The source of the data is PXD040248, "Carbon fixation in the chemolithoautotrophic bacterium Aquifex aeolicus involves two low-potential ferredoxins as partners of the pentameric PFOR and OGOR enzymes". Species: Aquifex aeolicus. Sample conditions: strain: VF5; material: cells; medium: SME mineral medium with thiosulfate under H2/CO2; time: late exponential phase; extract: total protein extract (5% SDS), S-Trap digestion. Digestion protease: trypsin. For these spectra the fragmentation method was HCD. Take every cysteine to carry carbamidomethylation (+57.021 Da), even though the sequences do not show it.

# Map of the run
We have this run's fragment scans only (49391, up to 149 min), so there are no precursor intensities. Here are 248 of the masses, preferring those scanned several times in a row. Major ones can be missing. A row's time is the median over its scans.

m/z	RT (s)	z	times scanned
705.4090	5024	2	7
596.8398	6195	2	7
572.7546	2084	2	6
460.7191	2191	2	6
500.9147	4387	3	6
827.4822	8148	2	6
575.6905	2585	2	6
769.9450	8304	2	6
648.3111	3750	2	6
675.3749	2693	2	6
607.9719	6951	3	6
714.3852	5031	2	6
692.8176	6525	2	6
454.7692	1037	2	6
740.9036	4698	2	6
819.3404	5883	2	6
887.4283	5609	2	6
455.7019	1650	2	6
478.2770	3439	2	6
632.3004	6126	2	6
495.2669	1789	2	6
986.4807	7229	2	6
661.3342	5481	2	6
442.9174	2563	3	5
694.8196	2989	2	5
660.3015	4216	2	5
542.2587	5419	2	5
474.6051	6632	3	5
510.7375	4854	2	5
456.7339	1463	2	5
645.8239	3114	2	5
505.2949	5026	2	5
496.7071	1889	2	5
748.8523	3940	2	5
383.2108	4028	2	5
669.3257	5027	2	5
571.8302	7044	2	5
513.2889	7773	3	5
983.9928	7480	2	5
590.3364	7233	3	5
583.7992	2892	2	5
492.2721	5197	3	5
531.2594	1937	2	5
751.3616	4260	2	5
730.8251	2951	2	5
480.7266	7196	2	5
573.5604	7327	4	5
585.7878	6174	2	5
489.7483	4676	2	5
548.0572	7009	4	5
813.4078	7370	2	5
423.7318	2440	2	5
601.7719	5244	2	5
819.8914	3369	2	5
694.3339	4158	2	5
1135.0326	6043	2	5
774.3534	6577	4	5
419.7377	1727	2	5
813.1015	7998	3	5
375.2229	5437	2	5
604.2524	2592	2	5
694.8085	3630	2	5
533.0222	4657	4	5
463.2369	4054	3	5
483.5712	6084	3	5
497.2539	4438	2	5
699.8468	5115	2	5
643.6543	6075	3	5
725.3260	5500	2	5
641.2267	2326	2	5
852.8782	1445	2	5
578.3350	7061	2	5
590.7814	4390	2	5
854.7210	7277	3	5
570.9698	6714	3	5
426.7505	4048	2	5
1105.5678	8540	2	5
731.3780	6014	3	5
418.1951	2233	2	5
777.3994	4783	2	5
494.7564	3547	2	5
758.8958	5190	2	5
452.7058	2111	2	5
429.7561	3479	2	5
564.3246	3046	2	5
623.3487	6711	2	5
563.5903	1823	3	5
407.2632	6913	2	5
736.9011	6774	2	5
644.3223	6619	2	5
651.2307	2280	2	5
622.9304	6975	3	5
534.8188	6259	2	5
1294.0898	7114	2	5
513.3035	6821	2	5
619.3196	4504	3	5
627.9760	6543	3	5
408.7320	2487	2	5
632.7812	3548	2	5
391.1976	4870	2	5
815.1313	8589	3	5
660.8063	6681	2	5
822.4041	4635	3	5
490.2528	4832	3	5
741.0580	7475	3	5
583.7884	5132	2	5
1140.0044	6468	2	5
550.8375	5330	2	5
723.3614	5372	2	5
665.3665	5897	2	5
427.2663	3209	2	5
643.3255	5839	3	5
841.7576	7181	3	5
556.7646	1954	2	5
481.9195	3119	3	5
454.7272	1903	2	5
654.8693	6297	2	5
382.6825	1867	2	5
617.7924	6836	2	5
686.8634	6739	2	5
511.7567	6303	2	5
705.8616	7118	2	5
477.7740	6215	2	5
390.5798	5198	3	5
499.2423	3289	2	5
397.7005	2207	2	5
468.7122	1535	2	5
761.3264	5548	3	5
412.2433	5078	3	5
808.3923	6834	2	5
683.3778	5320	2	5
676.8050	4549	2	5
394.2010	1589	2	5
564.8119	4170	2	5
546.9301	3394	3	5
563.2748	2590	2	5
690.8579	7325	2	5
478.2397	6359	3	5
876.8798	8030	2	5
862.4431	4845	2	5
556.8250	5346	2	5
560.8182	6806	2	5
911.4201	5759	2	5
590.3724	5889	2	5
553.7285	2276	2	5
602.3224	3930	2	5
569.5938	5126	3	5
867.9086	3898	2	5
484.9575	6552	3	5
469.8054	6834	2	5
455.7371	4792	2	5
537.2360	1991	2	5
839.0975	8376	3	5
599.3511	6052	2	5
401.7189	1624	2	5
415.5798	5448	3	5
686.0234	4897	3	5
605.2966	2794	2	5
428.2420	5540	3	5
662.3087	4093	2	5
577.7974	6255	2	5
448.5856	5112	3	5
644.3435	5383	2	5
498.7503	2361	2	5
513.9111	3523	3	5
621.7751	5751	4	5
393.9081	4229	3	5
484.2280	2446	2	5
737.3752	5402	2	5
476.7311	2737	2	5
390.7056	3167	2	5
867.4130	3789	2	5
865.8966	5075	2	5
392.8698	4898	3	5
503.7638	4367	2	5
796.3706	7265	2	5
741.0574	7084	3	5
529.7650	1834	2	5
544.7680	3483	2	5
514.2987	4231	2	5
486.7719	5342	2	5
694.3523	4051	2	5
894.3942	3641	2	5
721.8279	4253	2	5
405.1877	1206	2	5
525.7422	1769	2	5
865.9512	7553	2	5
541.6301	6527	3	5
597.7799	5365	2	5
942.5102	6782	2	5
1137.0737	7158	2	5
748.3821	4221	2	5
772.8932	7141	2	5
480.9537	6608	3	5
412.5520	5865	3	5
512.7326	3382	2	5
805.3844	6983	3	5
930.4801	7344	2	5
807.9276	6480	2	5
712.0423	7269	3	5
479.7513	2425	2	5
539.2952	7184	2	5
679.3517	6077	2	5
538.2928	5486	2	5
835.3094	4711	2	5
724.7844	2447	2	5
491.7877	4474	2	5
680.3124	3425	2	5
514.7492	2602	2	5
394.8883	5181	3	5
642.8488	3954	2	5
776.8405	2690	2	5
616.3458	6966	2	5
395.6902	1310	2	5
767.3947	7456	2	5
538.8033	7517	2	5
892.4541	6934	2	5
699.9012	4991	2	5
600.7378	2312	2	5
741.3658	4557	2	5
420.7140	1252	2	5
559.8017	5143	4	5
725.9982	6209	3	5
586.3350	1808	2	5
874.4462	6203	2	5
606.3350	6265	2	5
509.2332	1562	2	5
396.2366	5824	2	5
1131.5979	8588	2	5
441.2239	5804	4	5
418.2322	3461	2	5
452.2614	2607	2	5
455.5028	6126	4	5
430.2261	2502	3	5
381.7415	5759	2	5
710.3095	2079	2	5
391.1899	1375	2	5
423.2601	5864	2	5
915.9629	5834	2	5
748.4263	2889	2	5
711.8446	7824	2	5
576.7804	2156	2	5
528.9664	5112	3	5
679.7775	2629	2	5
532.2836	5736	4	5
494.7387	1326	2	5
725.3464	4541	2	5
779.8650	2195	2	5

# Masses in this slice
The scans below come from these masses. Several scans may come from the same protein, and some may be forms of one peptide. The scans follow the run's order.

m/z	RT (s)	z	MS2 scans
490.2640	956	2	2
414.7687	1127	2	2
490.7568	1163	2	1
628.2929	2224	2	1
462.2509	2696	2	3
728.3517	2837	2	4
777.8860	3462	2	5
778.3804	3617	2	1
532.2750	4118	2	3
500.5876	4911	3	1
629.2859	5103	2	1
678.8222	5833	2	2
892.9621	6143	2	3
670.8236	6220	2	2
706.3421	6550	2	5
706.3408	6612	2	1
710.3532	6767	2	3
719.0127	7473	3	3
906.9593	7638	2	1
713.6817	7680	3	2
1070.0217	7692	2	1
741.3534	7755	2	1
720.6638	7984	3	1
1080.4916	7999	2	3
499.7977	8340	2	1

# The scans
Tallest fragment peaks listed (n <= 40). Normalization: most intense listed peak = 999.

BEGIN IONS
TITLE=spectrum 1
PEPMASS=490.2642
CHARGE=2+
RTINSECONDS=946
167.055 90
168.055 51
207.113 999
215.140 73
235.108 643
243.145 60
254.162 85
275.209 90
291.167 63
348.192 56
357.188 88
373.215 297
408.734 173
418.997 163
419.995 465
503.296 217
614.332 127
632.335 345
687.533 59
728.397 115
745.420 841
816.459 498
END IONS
Putative peptide: YALENNKK (prob. 99%)
Assignments: 275.209: y2, 503.296: y4, 632.335: y5, 745.420: y6, 373.215: y6++, 816.459: y7, 408.734: y7++, 235.108: b2, 348.192: b3, 614.332: y5-H2O, 728.397: y6-NH3, 207.113: a2, 243.145: NK internal, 357.188: NNK internal

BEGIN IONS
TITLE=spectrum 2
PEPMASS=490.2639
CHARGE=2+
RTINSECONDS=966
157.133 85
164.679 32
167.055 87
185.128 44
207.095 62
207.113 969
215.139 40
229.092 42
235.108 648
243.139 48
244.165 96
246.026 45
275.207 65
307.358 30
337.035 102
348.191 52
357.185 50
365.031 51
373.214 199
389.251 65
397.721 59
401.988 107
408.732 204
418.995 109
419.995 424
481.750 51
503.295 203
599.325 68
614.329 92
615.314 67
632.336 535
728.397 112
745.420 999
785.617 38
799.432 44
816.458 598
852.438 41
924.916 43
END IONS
Same precursor as scan 1 and at about the same time. Shared peaks include scan 1's b3, y2, y4, y5, y6, y6++, y7 and y7++.
Putative peptide: YALENNKK (prob. 99%)
Assignments: 275.207: y2, 389.251: y3, 503.295: y4, 632.336: y5, 745.420: y6, 373.214: y6++, 816.458: y7, 408.732: y7++, 235.108: b2, 348.191: b3, 614.329: y5-H2O, 615.314: y5-NH3, 728.397: y6-NH3, 799.432: y7-NH3, 207.113: a2, 481.750: parent-NH3++, 157.133: AL-CO internal, 185.128: AL internal, 229.092: NN internal, 357.185: NNK internal

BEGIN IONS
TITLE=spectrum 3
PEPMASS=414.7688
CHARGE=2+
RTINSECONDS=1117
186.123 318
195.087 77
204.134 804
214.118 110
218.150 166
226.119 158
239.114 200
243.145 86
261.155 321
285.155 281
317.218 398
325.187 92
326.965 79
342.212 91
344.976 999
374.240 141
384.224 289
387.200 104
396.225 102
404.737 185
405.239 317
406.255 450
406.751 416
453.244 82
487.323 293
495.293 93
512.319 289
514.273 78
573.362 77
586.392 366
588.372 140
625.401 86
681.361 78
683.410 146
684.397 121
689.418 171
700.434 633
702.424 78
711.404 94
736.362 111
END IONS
Putative peptide: KNVAVIGK (prob. 99%)
Assignments: 204.134: y2, 317.218: y3, 487.323: y5, 586.392: y6, 700.434: y7, 243.145: b2, 342.212: b3, 512.319: b5, 625.401: b6, 186.123: y2-H2O, 683.410: y7-NH3, 226.119: b2-NH3, 325.187: b3-NH3, 396.225: b4-NH3, 495.293: b5-NH3, 406.255: parent-NH3++, 214.118: NV internal, 285.155: NVA internal, 384.224: NVAV internal

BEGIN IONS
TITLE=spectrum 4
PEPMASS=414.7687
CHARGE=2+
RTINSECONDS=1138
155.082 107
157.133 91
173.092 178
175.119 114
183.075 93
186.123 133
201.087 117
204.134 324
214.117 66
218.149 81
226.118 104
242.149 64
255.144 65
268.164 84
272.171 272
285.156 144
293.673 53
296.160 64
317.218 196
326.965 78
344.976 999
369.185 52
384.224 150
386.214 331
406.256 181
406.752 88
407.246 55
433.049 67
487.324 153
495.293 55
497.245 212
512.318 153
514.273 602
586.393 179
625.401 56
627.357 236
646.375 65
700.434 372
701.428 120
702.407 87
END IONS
The same precursor as scan 3 and at about the same time. The peaks in common include scan 3's b5, b6, y2, y3, y5, y6 and y7.
Putative peptide: KNVAVIGK (prob. 99%)
Assignments: 204.134: y2, 317.218: y3, 487.324: y5, 586.393: y6, 700.434: y7, 512.318: b5, 625.401: b6, 186.123: y2-H2O, 226.118: b2-NH3, 495.293: b5-NH3, 406.256: parent-NH3++, 285.156: NVA internal, 384.224: NVAV internal

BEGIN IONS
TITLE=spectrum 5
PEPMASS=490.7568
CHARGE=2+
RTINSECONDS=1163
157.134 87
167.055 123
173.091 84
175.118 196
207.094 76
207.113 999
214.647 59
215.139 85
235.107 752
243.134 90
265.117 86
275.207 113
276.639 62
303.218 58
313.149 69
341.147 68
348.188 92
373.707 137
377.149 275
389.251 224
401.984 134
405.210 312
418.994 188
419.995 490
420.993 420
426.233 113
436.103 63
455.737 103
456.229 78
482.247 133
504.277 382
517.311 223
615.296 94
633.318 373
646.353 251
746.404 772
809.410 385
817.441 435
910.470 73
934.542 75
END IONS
Relative to scan 1, the neutral mass is about 0.99 Da heavier. The peaks in common include that scan's b2, b3 and y2. Shifted by that mass, divided by the ion's charge: that scan's y4 to 504.277, y5 to 633.318, y6 to 746.404, y6++ to 373.707, y7 to 817.441.
Putative peptide: YALEN[Deamidated]NKK (prob. 95%)
Assignments: 275.207: y2, 389.251: y3, 504.277: y4, 633.318: y5, 746.404: y6, 373.707: y6++, 817.441: y7, 235.107: b2, 348.188: b3, 207.113: a2, 482.247: parent-NH3++, 215.139: LE-CO internal, 243.134: LE internal

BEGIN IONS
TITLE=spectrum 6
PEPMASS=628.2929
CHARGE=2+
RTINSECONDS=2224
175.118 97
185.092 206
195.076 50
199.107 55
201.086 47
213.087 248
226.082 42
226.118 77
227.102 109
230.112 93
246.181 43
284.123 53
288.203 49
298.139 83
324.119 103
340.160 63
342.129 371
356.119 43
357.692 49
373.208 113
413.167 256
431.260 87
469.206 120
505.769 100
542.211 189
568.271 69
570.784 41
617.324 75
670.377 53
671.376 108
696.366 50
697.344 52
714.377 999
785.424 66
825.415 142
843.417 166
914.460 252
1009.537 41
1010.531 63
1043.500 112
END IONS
Putative peptide: DPEAEPGEGQVK (prob. 99%)
Assignments: 246.181: y2, 431.260: y4, 617.324: y6, 714.377: y7, 357.692: y7++, 843.417: y8, 914.460: y9, 1043.500: y10, 570.784: y11++, 213.087: b2, 342.129: b3, 413.167: b4, 542.211: b5, 696.366: y7-H2O, 697.344: y7-NH3, 825.415: y8-H2O, 195.076: b2-H2O, 324.119: b3-H2O, 185.092: a2, 199.107: PE-CO internal, 201.086: EA internal, 227.102: PE internal, 284.123: EPG internal, 298.139: PEA internal, 469.206: PGEGQ internal, 568.271: PGEGQV internal

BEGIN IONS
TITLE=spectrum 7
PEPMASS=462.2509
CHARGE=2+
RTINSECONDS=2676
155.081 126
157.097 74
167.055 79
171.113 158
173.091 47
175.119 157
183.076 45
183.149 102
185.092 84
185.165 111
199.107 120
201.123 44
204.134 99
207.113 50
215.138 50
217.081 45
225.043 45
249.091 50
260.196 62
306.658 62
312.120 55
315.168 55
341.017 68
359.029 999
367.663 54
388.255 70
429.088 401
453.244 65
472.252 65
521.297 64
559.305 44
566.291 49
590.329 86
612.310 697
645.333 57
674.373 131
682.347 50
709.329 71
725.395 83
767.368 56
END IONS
Putative peptide: TPIPNPER (prob. 25%)
Assignments: 175.119: y1, 612.310: y5, 306.658: y5++, 725.395: y6, 199.107: b2, 171.113: a2, 453.244: parent-H2O++

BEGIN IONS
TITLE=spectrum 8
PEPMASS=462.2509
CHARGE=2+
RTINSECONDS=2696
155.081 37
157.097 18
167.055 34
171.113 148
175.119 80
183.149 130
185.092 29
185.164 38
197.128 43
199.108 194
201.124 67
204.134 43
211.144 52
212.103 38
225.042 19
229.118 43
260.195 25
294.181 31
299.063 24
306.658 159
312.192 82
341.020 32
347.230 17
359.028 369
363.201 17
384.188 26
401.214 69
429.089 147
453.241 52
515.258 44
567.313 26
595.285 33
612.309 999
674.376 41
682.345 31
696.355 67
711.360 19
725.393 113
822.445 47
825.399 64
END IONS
Putative peptide: TPIPNPER (prob. 99%)
Assignments: 175.119: y1, 401.214: y3, 515.258: y4, 612.309: y5, 306.658: y5++, 725.393: y6, 363.201: y6++, 822.445: y7, 199.108: b2, 312.192: b3, 384.188: y3-NH3, 595.285: y5-NH3, 294.181: b3-H2O, 171.113: a2, 453.241: parent-H2O++, 183.149: PI-CO internal, 211.144: PI internal, 212.103: PN internal

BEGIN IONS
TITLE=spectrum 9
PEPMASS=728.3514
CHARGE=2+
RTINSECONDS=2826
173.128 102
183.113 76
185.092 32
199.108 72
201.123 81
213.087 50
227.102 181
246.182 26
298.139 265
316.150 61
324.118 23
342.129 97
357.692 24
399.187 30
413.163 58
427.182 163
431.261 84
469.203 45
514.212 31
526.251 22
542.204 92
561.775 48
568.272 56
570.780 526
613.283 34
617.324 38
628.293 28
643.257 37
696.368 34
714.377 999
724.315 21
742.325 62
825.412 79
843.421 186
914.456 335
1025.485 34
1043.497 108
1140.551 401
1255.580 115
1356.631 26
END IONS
Compared with scan 6, the neutral mass is about 200.12 Da heavier. The peaks in common include scan 6's y4, y6, y7, y7++, y8, y9, y10 and y11++. Moved by the same mass: scan 6's b4 to 613.283 (b6 here), b5 to 742.325 (b7 here).
Putative peptide: VTDPEAEPGEGQVK (prob. 99%)
Assignments: 246.182: y2, 431.261: y4, 617.324: y6, 714.377: y7, 357.692: y7++, 843.421: y8, 914.456: y9, 1043.497: y10, 1140.551: y11, 570.780: y11++, 1255.580: y12, 628.293: y12++, 1356.631: y13, 201.123: b2, 316.150: b3, 613.283: b6, 742.325: b7, 696.368: y7-H2O, 825.412: y8-H2O, 1025.485: y10-H2O, 561.775: y11-H2O++, 183.113: b2-H2O, 298.139: b3-H2O, 724.315: b7-H2O, 173.128: a2, 185.092: DP-CO internal, 199.108: PE-CO internal, 213.087: DP internal, 227.102: PE internal, 324.118: DPE-H2O internal, 342.129: DPE internal, 413.163: DPEA internal, 427.182: PEAE internal, 469.203: PGEGQ internal, 568.272: PGEGQV internal

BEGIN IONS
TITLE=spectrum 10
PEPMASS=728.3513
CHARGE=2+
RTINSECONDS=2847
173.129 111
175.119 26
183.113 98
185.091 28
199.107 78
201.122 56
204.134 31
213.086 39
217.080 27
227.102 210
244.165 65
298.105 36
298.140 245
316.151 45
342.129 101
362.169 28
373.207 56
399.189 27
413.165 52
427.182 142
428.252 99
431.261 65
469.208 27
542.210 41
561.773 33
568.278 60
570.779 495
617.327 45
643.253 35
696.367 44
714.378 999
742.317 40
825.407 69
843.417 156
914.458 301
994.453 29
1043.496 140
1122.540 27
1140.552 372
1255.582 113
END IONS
The same precursor as scan 9 and at about the same time. Shared peaks include that scan's y6, y7, y8, y9, y10, y11, y11++ and y12.
Putative peptide: VTDPEAEPGEGQVK (prob. 99%)
Assignments: 431.261: y4, 617.327: y6, 714.378: y7, 843.417: y8, 914.458: y9, 1043.496: y10, 1140.552: y11, 570.779: y11++, 1255.582: y12, 201.122: b2, 316.151: b3, 742.317: b7, 696.367: y7-H2O, 825.407: y8-H2O, 1122.540: y11-H2O, 561.773: y11-H2O++, 183.113: b2-H2O, 298.140: b3-H2O, 173.129: a2, 185.091: DP-CO internal, 199.107: PE-CO internal, 213.086: DP internal, 217.080: TD internal, 227.102: PE internal, 342.129: DPE internal, 413.165: DPEA internal, 427.182: PEAE internal

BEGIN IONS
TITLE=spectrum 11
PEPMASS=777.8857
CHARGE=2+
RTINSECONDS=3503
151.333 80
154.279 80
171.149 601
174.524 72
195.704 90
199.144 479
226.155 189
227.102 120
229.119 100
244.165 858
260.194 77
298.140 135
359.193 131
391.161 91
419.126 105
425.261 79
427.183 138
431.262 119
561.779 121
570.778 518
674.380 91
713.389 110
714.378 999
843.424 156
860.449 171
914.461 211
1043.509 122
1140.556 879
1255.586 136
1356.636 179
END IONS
Compared with scan 9, this peptide measures about 99.07 Da heavier. Shared peaks include scan 9's y7, y8, y9, y10, y11, y11++, y12 and y13.
Putative peptide: VVTDPEAEPGEGQVK (prob. 99%)
Assignments: 431.262: y4, 714.378: y7, 843.424: y8, 914.461: y9, 1043.509: y10, 1140.556: y11, 570.778: y11++, 1255.586: y12, 1356.636: y13, 199.144: b2, 561.779: y11-H2O++, 171.149: a2, 227.102: PE internal, 298.140: PEA internal, 427.183: PEAE internal

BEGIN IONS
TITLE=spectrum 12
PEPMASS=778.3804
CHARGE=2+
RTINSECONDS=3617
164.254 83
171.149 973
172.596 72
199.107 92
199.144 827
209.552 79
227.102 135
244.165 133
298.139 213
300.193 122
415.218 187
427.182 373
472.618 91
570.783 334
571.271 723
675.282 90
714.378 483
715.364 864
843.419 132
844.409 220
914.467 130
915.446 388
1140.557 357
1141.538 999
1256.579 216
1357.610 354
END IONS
Against scan 11, this peptide measures about 0.99 Da heavier. Shared peaks include that scan's b2. Moved by the same mass, divided by the ion's charge: that scan's y7 to 715.364, y8 to 844.409, y9 to 915.446, y11 to 1141.538, y11++ to 571.271.
Putative peptide: VVTDPEAEPGEGQ[Deamidated]VK (prob. 75%)
Assignments: 715.364: y7, 844.409: y8, 915.446: y9, 1141.538: y11, 571.271: y11++, 1256.579: y12, 1357.610: y13, 199.144: b2, 300.193: b3, 415.218: b4, 171.149: a2, 199.107: PE-CO internal, 227.102: PE internal, 298.139: PEA internal, 427.182: PEAE internal

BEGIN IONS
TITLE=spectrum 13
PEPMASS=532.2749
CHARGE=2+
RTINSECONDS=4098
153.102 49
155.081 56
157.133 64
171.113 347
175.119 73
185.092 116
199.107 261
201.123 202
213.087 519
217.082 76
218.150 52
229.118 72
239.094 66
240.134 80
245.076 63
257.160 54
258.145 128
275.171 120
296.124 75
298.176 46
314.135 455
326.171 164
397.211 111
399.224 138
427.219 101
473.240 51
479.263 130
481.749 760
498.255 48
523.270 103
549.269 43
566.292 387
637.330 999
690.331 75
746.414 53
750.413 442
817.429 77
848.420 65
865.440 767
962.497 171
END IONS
Putative peptide: TPDIASGFQK (prob. 99%)
Assignments: 275.171: y2, 479.263: y4, 566.292: y5, 637.330: y6, 750.413: y7, 865.440: y8, 962.497: y9, 481.749: y9++, 199.107: b2, 314.135: b3, 427.219: b4, 498.255: b5, 257.160: y2-H2O, 258.145: y2-NH3, 549.269: y5-NH3, 848.420: y8-NH3, 473.240: y9-NH3++, 296.124: b3-H2O, 171.113: a2, 399.224: a4, 523.270: parent-H2O++, 185.092: PD-CO internal, 201.123: DI-CO internal, 213.087: PD internal, 229.118: DI internal, 326.171: PDI internal, 397.211: PDIA internal

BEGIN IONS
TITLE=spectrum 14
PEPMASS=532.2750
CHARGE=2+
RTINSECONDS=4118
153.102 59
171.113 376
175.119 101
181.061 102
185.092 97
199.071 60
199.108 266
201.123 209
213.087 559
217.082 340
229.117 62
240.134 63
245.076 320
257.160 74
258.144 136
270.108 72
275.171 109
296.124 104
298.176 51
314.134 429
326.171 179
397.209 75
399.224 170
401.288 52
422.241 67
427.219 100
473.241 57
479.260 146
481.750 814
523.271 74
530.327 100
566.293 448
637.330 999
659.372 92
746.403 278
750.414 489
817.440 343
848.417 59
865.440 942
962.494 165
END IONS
The same precursor as scan 13 and at about the same time. Shared peaks include scan 13's y2, y4, y5, y6, y7, y8, y9 and y9++.
Putative peptide: TPDIASGFQK (prob. 99%)
Assignments: 275.171: y2, 422.241: y3, 479.260: y4, 566.293: y5, 637.330: y6, 750.414: y7, 865.440: y8, 962.494: y9, 481.750: y9++, 199.108: b2, 314.134: b3, 427.219: b4, 257.160: y2-H2O, 258.144: y2-NH3, 848.417: y8-NH3, 473.241: y9-NH3++, 296.124: b3-H2O, 171.113: a2, 399.224: a4, 523.271: parent-H2O++, 185.092: PD-CO internal, 201.123: DI-CO internal, 213.087: PD internal, 229.117: DI internal, 326.171: PDI internal, 397.209: PDIA internal

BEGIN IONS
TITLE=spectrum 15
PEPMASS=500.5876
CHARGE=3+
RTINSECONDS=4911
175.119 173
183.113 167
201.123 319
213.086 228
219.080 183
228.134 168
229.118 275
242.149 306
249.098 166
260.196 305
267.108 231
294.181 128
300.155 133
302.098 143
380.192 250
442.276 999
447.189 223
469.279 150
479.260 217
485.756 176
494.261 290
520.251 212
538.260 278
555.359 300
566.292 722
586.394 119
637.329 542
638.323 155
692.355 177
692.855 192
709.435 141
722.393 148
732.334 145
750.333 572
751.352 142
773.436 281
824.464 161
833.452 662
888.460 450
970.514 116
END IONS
Against scan 14, this peptide measures about 436.21 Da heavier. The peaks in common include that scan's y4, y5 and y6. Shifted by that mass: scan 14's b3 to 750.333 (b7 here).
Putative peptide: EHIGTPDIASGFQK (prob. 99%)
Assignments: 479.260: y4, 566.292: y5, 637.329: y6, 267.108: b2, 380.192: b3, 538.260: b5, 750.333: b7, 249.098: b2-H2O, 520.251: b5-H2O, 732.334: b7-H2O, 300.155: DIA internal

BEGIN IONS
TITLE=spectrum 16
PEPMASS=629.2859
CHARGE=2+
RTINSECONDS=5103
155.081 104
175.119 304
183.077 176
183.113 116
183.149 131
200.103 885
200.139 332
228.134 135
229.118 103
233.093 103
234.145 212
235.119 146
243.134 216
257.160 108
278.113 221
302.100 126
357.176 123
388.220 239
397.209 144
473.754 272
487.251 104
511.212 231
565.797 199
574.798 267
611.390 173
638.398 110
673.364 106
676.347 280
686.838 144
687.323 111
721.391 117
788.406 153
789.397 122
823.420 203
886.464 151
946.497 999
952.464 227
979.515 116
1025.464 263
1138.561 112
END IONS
Putative peptide: GTM[Oxidation]EFAEEISK (prob. 75%)
Assignments: 234.145: y2, 676.347: y6, 823.420: y7, 952.464: y8, 278.113: a3

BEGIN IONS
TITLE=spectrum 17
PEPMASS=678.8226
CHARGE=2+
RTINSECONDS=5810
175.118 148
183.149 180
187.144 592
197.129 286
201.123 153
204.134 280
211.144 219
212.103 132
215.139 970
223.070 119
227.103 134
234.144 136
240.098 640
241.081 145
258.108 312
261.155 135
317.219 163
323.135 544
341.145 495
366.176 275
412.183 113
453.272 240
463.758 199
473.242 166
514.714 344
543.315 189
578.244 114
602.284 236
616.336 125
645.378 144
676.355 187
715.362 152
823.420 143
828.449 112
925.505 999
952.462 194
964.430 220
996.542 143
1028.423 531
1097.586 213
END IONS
Putative peptide: VGTM[Oxidation]EFAEEISK (prob. 75%)
Assignments: 234.144: y2, 676.355: y6, 823.420: y7, 952.462: y8

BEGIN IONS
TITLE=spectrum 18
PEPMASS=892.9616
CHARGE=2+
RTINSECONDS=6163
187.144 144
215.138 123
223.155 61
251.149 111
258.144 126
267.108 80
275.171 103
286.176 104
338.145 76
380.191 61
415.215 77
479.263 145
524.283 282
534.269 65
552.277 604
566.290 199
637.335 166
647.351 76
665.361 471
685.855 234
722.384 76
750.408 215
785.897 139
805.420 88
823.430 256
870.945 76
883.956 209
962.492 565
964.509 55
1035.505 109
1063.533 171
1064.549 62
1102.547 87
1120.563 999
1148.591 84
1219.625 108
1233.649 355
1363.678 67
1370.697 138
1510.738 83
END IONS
Relative to scan 15, this peptide measures about 285.17 Da heavier. Shared peaks include scan 15's y4, y5 and y6. Shifted by that mass: scan 15's b2 to 552.277 (b5 here), b3 to 665.361 (b6 here), b5 to 823.430 (b8 here), b7 to 1035.505 (b10 here).
Putative peptide: TLAEHIGTPDIASGFQK (prob. 99%)
Assignments: 275.171: y2, 479.263: y4, 566.290: y5, 637.335: y6, 750.408: y7, 962.492: y9, 1063.533: y10, 1120.563: y11, 1233.649: y12, 1370.697: y13, 685.855: y13++, 785.897: y15++, 215.138: b2, 286.176: b3, 415.215: b4, 552.277: b5, 665.361: b6, 722.384: b7, 823.430: b8, 1035.505: b10, 1148.591: b11, 1219.625: b12, 1363.678: b14, 1510.738: b15, 258.144: y2-NH3, 1102.547: y11-H2O, 534.269: b5-H2O, 647.351: b6-H2O, 805.420: b8-H2O, 187.144: a2, 524.283: a5, 883.956: parent-H2O++, 223.155: HI-CO internal, 251.149: HI internal, 267.108: EH internal, 338.145: AEH internal, 380.191: EHI internal

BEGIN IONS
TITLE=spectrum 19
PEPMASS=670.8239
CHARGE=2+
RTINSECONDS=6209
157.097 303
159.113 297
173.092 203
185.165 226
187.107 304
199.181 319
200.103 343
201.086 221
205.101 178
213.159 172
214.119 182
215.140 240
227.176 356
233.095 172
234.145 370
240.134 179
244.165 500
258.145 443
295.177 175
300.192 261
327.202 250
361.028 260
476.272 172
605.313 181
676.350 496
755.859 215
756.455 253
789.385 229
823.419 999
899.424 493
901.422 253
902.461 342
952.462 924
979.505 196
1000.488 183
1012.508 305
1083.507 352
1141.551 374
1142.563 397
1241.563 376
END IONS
Putative peptide: VGTMEFAEEISK (prob. 99%)
Assignments: 234.145: y2, 476.272: y4, 605.313: y5, 676.350: y6, 823.419: y7, 952.462: y8, 1083.507: y9, 1241.563: y11, 157.097: b2, 258.145: b3, 240.134: b3-H2O

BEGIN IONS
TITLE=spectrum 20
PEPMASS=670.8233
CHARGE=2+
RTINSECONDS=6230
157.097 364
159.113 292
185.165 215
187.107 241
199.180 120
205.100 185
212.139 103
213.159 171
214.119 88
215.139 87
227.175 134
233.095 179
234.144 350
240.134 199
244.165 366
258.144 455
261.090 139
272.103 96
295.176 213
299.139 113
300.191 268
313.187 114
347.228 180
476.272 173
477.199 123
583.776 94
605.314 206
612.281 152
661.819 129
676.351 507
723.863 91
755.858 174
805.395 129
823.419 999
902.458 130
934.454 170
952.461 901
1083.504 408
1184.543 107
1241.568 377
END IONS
Same precursor as scan 19 and at about the same time. The peaks in common include scan 19's y2, y4, y5, y6, y7, y8, y9 and y11.
Putative peptide: VGTMEFAEEISK (prob. 99%)
Assignments: 234.144: y2, 347.228: y3, 476.272: y4, 605.314: y5, 676.351: y6, 823.419: y7, 952.461: y8, 1083.504: y9, 1184.543: y10, 1241.568: y11, 157.097: b2, 258.144: b3, 934.454: y8-H2O, 583.776: y10-H2O++, 612.281: y11-H2O++, 240.134: b3-H2O, 661.819: parent-H2O++, 205.100: TM-CO internal, 233.095: TM internal, 261.090: ME internal, 477.199: EFAE internal

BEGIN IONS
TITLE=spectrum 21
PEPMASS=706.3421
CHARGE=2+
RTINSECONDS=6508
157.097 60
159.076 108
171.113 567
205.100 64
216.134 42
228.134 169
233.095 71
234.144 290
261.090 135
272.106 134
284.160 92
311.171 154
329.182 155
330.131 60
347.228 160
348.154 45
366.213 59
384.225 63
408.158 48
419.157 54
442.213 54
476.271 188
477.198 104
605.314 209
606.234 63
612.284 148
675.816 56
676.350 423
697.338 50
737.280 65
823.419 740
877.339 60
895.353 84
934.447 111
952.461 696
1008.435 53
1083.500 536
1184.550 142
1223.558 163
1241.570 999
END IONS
Compared with scan 19, this peptide measures about 71.04 Da heavier. The peaks in common include scan 19's y2, y4, y5, y6, y7, y8, y9 and y11. Moved by the same mass: scan 19's b2 to 228.134 (b3 here), b3 to 329.182 (b4 here).
Putative peptide: AVGTMEFAEEISK (prob. 99%)
Assignments: 234.144: y2, 347.228: y3, 476.271: y4, 605.314: y5, 676.350: y6, 823.419: y7, 952.461: y8, 1083.500: y9, 1184.550: y10, 1241.570: y11, 171.113: b2, 228.134: b3, 329.182: b4, 216.134: y2-H2O, 934.447: y8-H2O, 1223.558: y11-H2O, 612.284: y11-H2O++, 311.171: b4-H2O, 442.213: b5-H2O, 697.338: parent-H2O++, 157.097: VG internal, 159.076: GT internal, 205.100: TM-CO internal, 233.095: TM internal, 261.090: ME internal, 330.131: AEE internal, 348.154: EFA internal, 408.158: MEF internal, 419.157: GTME internal, 477.198: EFAE internal

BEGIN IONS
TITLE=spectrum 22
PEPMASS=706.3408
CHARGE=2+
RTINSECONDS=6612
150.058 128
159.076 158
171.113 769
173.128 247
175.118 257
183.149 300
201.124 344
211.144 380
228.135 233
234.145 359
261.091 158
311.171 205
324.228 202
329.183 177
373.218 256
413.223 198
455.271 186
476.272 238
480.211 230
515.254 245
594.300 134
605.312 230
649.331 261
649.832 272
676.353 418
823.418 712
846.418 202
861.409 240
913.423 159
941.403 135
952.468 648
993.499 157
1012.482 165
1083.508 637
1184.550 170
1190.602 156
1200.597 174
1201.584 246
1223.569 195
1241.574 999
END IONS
The same precursor as scan 21, but 2 min later. Recurring here: that scan's y4, y5, y6, y7, y8, y9, y10 and y11.
Putative peptide: AVGTMEFAEEISK (prob. 99%)
Assignments: 234.145: y2, 476.272: y4, 605.312: y5, 676.353: y6, 823.418: y7, 952.468: y8, 1083.508: y9, 1184.550: y10, 1241.574: y11, 171.113: b2, 228.135: b3, 329.183: b4, 1223.569: y11-H2O, 311.171: b4-H2O, 159.076: GT internal, 173.128: IS-CO internal, 201.124: IS internal, 261.091: ME internal

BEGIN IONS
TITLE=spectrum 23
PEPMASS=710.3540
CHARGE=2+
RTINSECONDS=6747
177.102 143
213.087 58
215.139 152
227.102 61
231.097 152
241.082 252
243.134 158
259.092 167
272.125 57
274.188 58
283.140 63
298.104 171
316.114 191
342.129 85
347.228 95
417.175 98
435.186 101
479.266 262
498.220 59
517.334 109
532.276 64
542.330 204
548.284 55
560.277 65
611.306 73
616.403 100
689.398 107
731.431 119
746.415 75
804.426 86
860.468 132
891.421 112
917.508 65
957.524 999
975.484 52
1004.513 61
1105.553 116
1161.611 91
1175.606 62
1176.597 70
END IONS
Putative peptide: EEGFPEDVGITVK (prob. 99%)
Assignments: 347.228: y3, 517.334: y5, 616.403: y6, 731.431: y7, 860.468: y8, 957.524: y9, 479.266: y9++, 1161.611: y11, 259.092: b2, 316.114: b3, 241.082: b2-H2O, 298.104: b3-H2O, 231.097: a2, 215.139: IT internal, 227.102: PE internal, 272.125: DVG internal, 342.129: PED internal, 498.220: PEDVG internal, 611.306: PEDVGI internal

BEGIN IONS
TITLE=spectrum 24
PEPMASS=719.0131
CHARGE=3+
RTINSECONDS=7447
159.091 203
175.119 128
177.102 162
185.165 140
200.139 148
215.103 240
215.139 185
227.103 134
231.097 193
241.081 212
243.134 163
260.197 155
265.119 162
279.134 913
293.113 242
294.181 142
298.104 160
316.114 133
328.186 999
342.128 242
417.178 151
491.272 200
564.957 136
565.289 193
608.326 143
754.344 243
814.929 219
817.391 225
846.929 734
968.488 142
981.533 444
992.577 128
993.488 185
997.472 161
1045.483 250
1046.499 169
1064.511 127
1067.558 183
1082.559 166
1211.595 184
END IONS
Compared with scan 23, the neutral mass is about 735.32 Da heavier. Shared peaks include that scan's b3. Moved by the same mass, divided by the ion's charge: scan 23's y3 to 1082.559 (y9 here), y9++ to 846.929 (y15++ here).
Putative peptide: EEGFPEDVGITVKPM[Oxidation]SEFK (prob. 90%)
Assignments: 294.181: y2, 754.344: y6, 1082.559: y9, 846.929: y15++, 316.114: b3, 814.929: y15-CH4SO++, 241.081: b2-H2O, 298.104: b3-H2O, 231.097: a2, 342.128: PED internal

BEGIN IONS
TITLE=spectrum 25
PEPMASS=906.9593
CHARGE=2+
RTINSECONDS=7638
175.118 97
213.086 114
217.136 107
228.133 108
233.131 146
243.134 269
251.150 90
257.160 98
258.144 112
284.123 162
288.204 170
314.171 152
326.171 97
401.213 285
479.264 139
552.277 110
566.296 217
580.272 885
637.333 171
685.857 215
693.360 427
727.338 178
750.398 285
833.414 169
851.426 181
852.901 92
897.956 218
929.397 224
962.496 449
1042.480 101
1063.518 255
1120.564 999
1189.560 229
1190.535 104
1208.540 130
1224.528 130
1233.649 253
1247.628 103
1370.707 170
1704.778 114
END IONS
Relative to scan 18, this peptide measures about 28.00 Da heavier. The peaks in common include scan 18's y4, y5, y6, y9, y11, y12, y13 and y13++. Shifted by that mass: scan 18's b2 to 243.134, b3 to 314.171, b5 to 580.272, b6 to 693.360, b8 to 851.426.
Putative peptide: [Formyl]-TLAEHIGTPDIASGFQK (prob. 85%)
Assignments: 479.264: y4, 566.296: y5, 637.333: y6, 962.496: y9, 1120.564: y11, 1233.649: y12, 1370.707: y13, 685.857: y13++, 243.134: b2, 314.171: b3, 580.272: b5, 693.360: b6, 851.426: b8, 1247.628: b12, 257.160: y2-H2O, 258.144: y2-NH3, 552.277: y11-NH3++, 833.414: b8-H2O, 897.956: parent-H2O++, 213.086: PD internal, 251.150: HI internal, 326.171: PDI internal

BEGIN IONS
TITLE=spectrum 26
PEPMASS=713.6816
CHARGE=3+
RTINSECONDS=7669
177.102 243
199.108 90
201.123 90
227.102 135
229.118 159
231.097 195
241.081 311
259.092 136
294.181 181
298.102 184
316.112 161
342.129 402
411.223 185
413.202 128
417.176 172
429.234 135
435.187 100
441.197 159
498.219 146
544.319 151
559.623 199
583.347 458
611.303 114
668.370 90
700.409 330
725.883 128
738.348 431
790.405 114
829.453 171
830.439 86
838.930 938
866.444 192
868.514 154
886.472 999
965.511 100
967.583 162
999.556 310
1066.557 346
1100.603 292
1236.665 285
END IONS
Against scan 24, the neutral mass is about 15.99 Da lighter. The peaks in common include that scan's b3 and y2. Moved by the same mass, divided by the ion's charge: that scan's y6 to 738.348, y9 to 1066.557, y15++ to 838.930.
Putative peptide: EEGFPEDVGITVKPMSEFK (prob. 99%)
Assignments: 294.181: y2, 738.348: y6, 866.444: y7, 965.511: y8, 1066.557: y9, 1236.665: y11, 668.370: y12++, 725.883: y13++, 790.405: y14++, 838.930: y15++, 259.092: b2, 316.112: b3, 241.081: b2-H2O, 298.102: b3-H2O, 231.097: a2, 199.108: PE-CO internal, 201.123: TV internal, 227.102: PE internal, 342.129: PED internal, 441.197: PEDV internal, 498.219: PEDVG internal, 611.303: PEDVGI internal
Likely also present: IDVTLGEGVANALR/2 at m/z 714.40, with 229.118: b2, 429.234: b4, 544.319: y5, 700.409: y7, 829.453: y8, 886.472: y9, 999.556: y10, 1100.603: y11

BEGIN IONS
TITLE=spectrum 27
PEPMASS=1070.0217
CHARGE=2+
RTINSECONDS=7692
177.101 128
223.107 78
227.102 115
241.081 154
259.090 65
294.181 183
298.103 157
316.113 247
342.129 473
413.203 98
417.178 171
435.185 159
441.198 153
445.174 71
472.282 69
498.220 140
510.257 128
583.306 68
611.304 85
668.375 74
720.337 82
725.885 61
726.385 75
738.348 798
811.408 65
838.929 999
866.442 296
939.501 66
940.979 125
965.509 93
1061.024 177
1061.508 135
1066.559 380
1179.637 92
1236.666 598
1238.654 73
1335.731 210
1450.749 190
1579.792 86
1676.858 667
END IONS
The same neutral mass as scan 26, in a different charge state and at about the same time. Shared peaks include scan 26's y6, y7, y8, y9, y11, y12++, y13++ and y15++.
Putative peptide: EEGFPEDVGITVKPMSEFK (prob. 99%)
Assignments: 294.181: y2, 510.257: y4, 738.348: y6, 866.442: y7, 965.509: y8, 1066.559: y9, 1179.637: y10, 1236.666: y11, 1335.731: y12, 668.375: y12++, 1450.749: y13, 725.885: y13++, 1579.792: y14, 1676.858: y15, 838.929: y15++, 940.979: y17++, 259.090: b2, 316.113: b3, 720.337: y6-H2O, 241.081: b2-H2O, 298.103: b3-H2O, 445.174: b4-H2O, 1061.024: parent-H2O++, 1061.508: parent-NH3++, 227.102: PE internal, 342.129: PED internal, 441.198: PEDV internal, 498.220: PEDVG internal, 611.304: PEDVGI internal, 726.385: y13++ M+1

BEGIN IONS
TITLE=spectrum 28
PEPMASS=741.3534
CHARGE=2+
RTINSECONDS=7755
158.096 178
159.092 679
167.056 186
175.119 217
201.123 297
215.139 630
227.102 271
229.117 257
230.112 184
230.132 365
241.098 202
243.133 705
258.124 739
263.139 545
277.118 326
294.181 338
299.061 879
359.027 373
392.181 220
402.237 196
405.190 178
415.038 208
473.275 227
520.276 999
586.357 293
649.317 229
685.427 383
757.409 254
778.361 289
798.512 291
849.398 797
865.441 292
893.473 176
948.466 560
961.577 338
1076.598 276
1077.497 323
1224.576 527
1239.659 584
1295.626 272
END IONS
Putative peptide: WAFEVAEEPEFK (prob. 99%)
Assignments: 294.181: y2, 520.276: y4, 649.317: y5, 778.361: y6, 849.398: y7, 948.466: y8, 1224.576: y10, 258.124: b2, 405.190: b3, 201.123: EV-CO internal, 227.102: EP internal, 229.117: EV internal, 277.118: FE internal, 159.092: imm W

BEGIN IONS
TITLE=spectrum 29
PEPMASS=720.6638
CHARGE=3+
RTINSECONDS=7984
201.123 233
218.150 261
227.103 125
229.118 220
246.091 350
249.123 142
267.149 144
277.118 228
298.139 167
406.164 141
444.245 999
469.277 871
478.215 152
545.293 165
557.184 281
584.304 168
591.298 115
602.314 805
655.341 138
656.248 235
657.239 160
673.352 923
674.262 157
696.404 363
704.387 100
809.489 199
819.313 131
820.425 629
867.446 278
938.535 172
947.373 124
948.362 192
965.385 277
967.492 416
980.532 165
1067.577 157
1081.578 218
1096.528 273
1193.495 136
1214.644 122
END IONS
Putative peptide: ENTDDVYAGVEFFAGTPEAK (prob. 99%)
Assignments: 218.150: y2, 444.245: y4, 545.293: y5, 602.314: y6, 673.352: y7, 820.425: y8, 967.492: y9, 1096.528: y10, 674.262: b6, 965.385: b9, 1193.495: b11, 201.123: y2-NH3, 584.304: y6-H2O, 655.341: y7-H2O, 557.184: b5-H2O, 656.248: b6-H2O, 657.239: b6-NH3, 819.313: b7-H2O, 947.373: b9-H2O, 948.362: b9-NH3, 227.103: PE internal, 229.118: VE internal, 249.123: EF-CO internal, 277.118: EF internal, 298.139: PEA internal

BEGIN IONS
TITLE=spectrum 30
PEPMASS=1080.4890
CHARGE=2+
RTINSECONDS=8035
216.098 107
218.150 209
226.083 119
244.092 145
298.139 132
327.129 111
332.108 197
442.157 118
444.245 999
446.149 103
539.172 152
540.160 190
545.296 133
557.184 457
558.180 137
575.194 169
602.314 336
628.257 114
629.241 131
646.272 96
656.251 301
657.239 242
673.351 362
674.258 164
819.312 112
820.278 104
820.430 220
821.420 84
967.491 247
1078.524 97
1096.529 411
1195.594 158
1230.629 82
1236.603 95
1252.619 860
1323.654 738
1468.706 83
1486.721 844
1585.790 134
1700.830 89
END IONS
The same neutral mass as scan 29, at another charge. The peaks in common include scan 29's b6, y2, y4, y5, y6, y7, y9 and y10.
Putative peptide: ENTDDVYAGVEFFAGTPEAK (prob. 99%)
Assignments: 218.150: y2, 444.245: y4, 545.296: y5, 602.314: y6, 673.351: y7, 967.491: y9, 1096.529: y10, 1195.594: y11, 1252.619: y12, 1323.654: y13, 1486.721: y14, 1585.790: y15, 1700.830: y16, 244.092: b2, 575.194: b5, 674.258: b6, 1078.524: y10-H2O, 1468.706: y14-H2O, 226.083: b2-H2O, 327.129: b3-H2O, 442.157: b4-H2O, 557.184: b5-H2O, 656.251: b6-H2O, 657.239: b6-NH3, 819.312: b7-H2O, 216.098: a2, 298.139: PEA internal, 332.108: TDD internal, 446.149: NTDD internal

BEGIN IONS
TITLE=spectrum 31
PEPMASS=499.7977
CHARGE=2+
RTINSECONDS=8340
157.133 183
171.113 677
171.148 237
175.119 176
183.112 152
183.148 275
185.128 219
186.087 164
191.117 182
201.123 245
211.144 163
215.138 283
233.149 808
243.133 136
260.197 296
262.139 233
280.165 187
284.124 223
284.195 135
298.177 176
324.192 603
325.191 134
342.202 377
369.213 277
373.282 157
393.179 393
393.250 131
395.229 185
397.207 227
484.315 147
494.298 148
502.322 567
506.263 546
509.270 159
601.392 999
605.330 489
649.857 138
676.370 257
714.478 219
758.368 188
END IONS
Putative peptide: GIANPLSLTL (prob. 40%)
Assignments: 233.149: y2, 171.113: b2, 215.138: y2-H2O

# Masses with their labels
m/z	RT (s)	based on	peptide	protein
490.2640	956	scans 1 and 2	YALENNKK	icd
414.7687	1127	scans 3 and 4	KNVAVIGK	icd
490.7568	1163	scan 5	YALEN[Deamidated]NKK	icd
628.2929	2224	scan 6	DPEAEPGEGQVK	icd
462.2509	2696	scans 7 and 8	TPIPNPER	icd
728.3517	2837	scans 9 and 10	VTDPEAEPGEGQVK	icd
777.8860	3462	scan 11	VVTDPEAEPGEGQVK	icd
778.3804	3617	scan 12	VVTDPEAEPGEGQ[Deamidated]VK (uncertain)	icd, if the peptide is right
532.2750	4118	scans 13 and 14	TPDIASGFQK	icd
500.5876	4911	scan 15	EHIGTPDIASGFQK	icd
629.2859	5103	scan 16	GTM[Oxidation]EFAEEISK (uncertain)	icd, if the peptide is right
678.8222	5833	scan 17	VGTM[Oxidation]EFAEEISK (uncertain)	icd, if the peptide is right
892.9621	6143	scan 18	TLAEHIGTPDIASGFQK	icd
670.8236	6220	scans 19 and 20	VGTMEFAEEISK	icd
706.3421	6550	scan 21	AVGTMEFAEEISK	icd
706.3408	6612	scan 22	AVGTMEFAEEISK	icd
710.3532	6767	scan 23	EEGFPEDVGITVK	icd
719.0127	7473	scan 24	EEGFPEDVGITVKPM[Oxidation]SEFK	icd
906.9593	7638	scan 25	[Formyl]-TLAEHIGTPDIASGFQK	icd
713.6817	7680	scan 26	EEGFPEDVGITVKPMSEFK	icd
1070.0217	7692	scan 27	EEGFPEDVGITVKPMSEFK	icd
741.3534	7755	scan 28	WAFEVAEEPEFK	icd
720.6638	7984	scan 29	ENTDDVYAGVEFFAGTPEAK	icd
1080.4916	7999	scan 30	ENTDDVYAGVEFFAGTPEAK	icd
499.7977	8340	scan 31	GIANPLSLTL (only a guess)	icd, if the peptide is right

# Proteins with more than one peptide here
- Scans 1, 2, 3, 4, 5, 6, 8, 9, 10, 11, 13, 14, 15, 18, 19, 20, 21, 22, 23, 24, 25, 26, 27, 28, 29 and 30: 15 peptides of Isocitrate dehydrogenase [NADP] (icd, O67480). These scans cover residues 148-155, 163-182, 196-214, 225-239, 253-264, 267-281, 388-404 and 411-423 of its 426 residues. Scans 7, 12, 16, 17 and 31 may belong here too.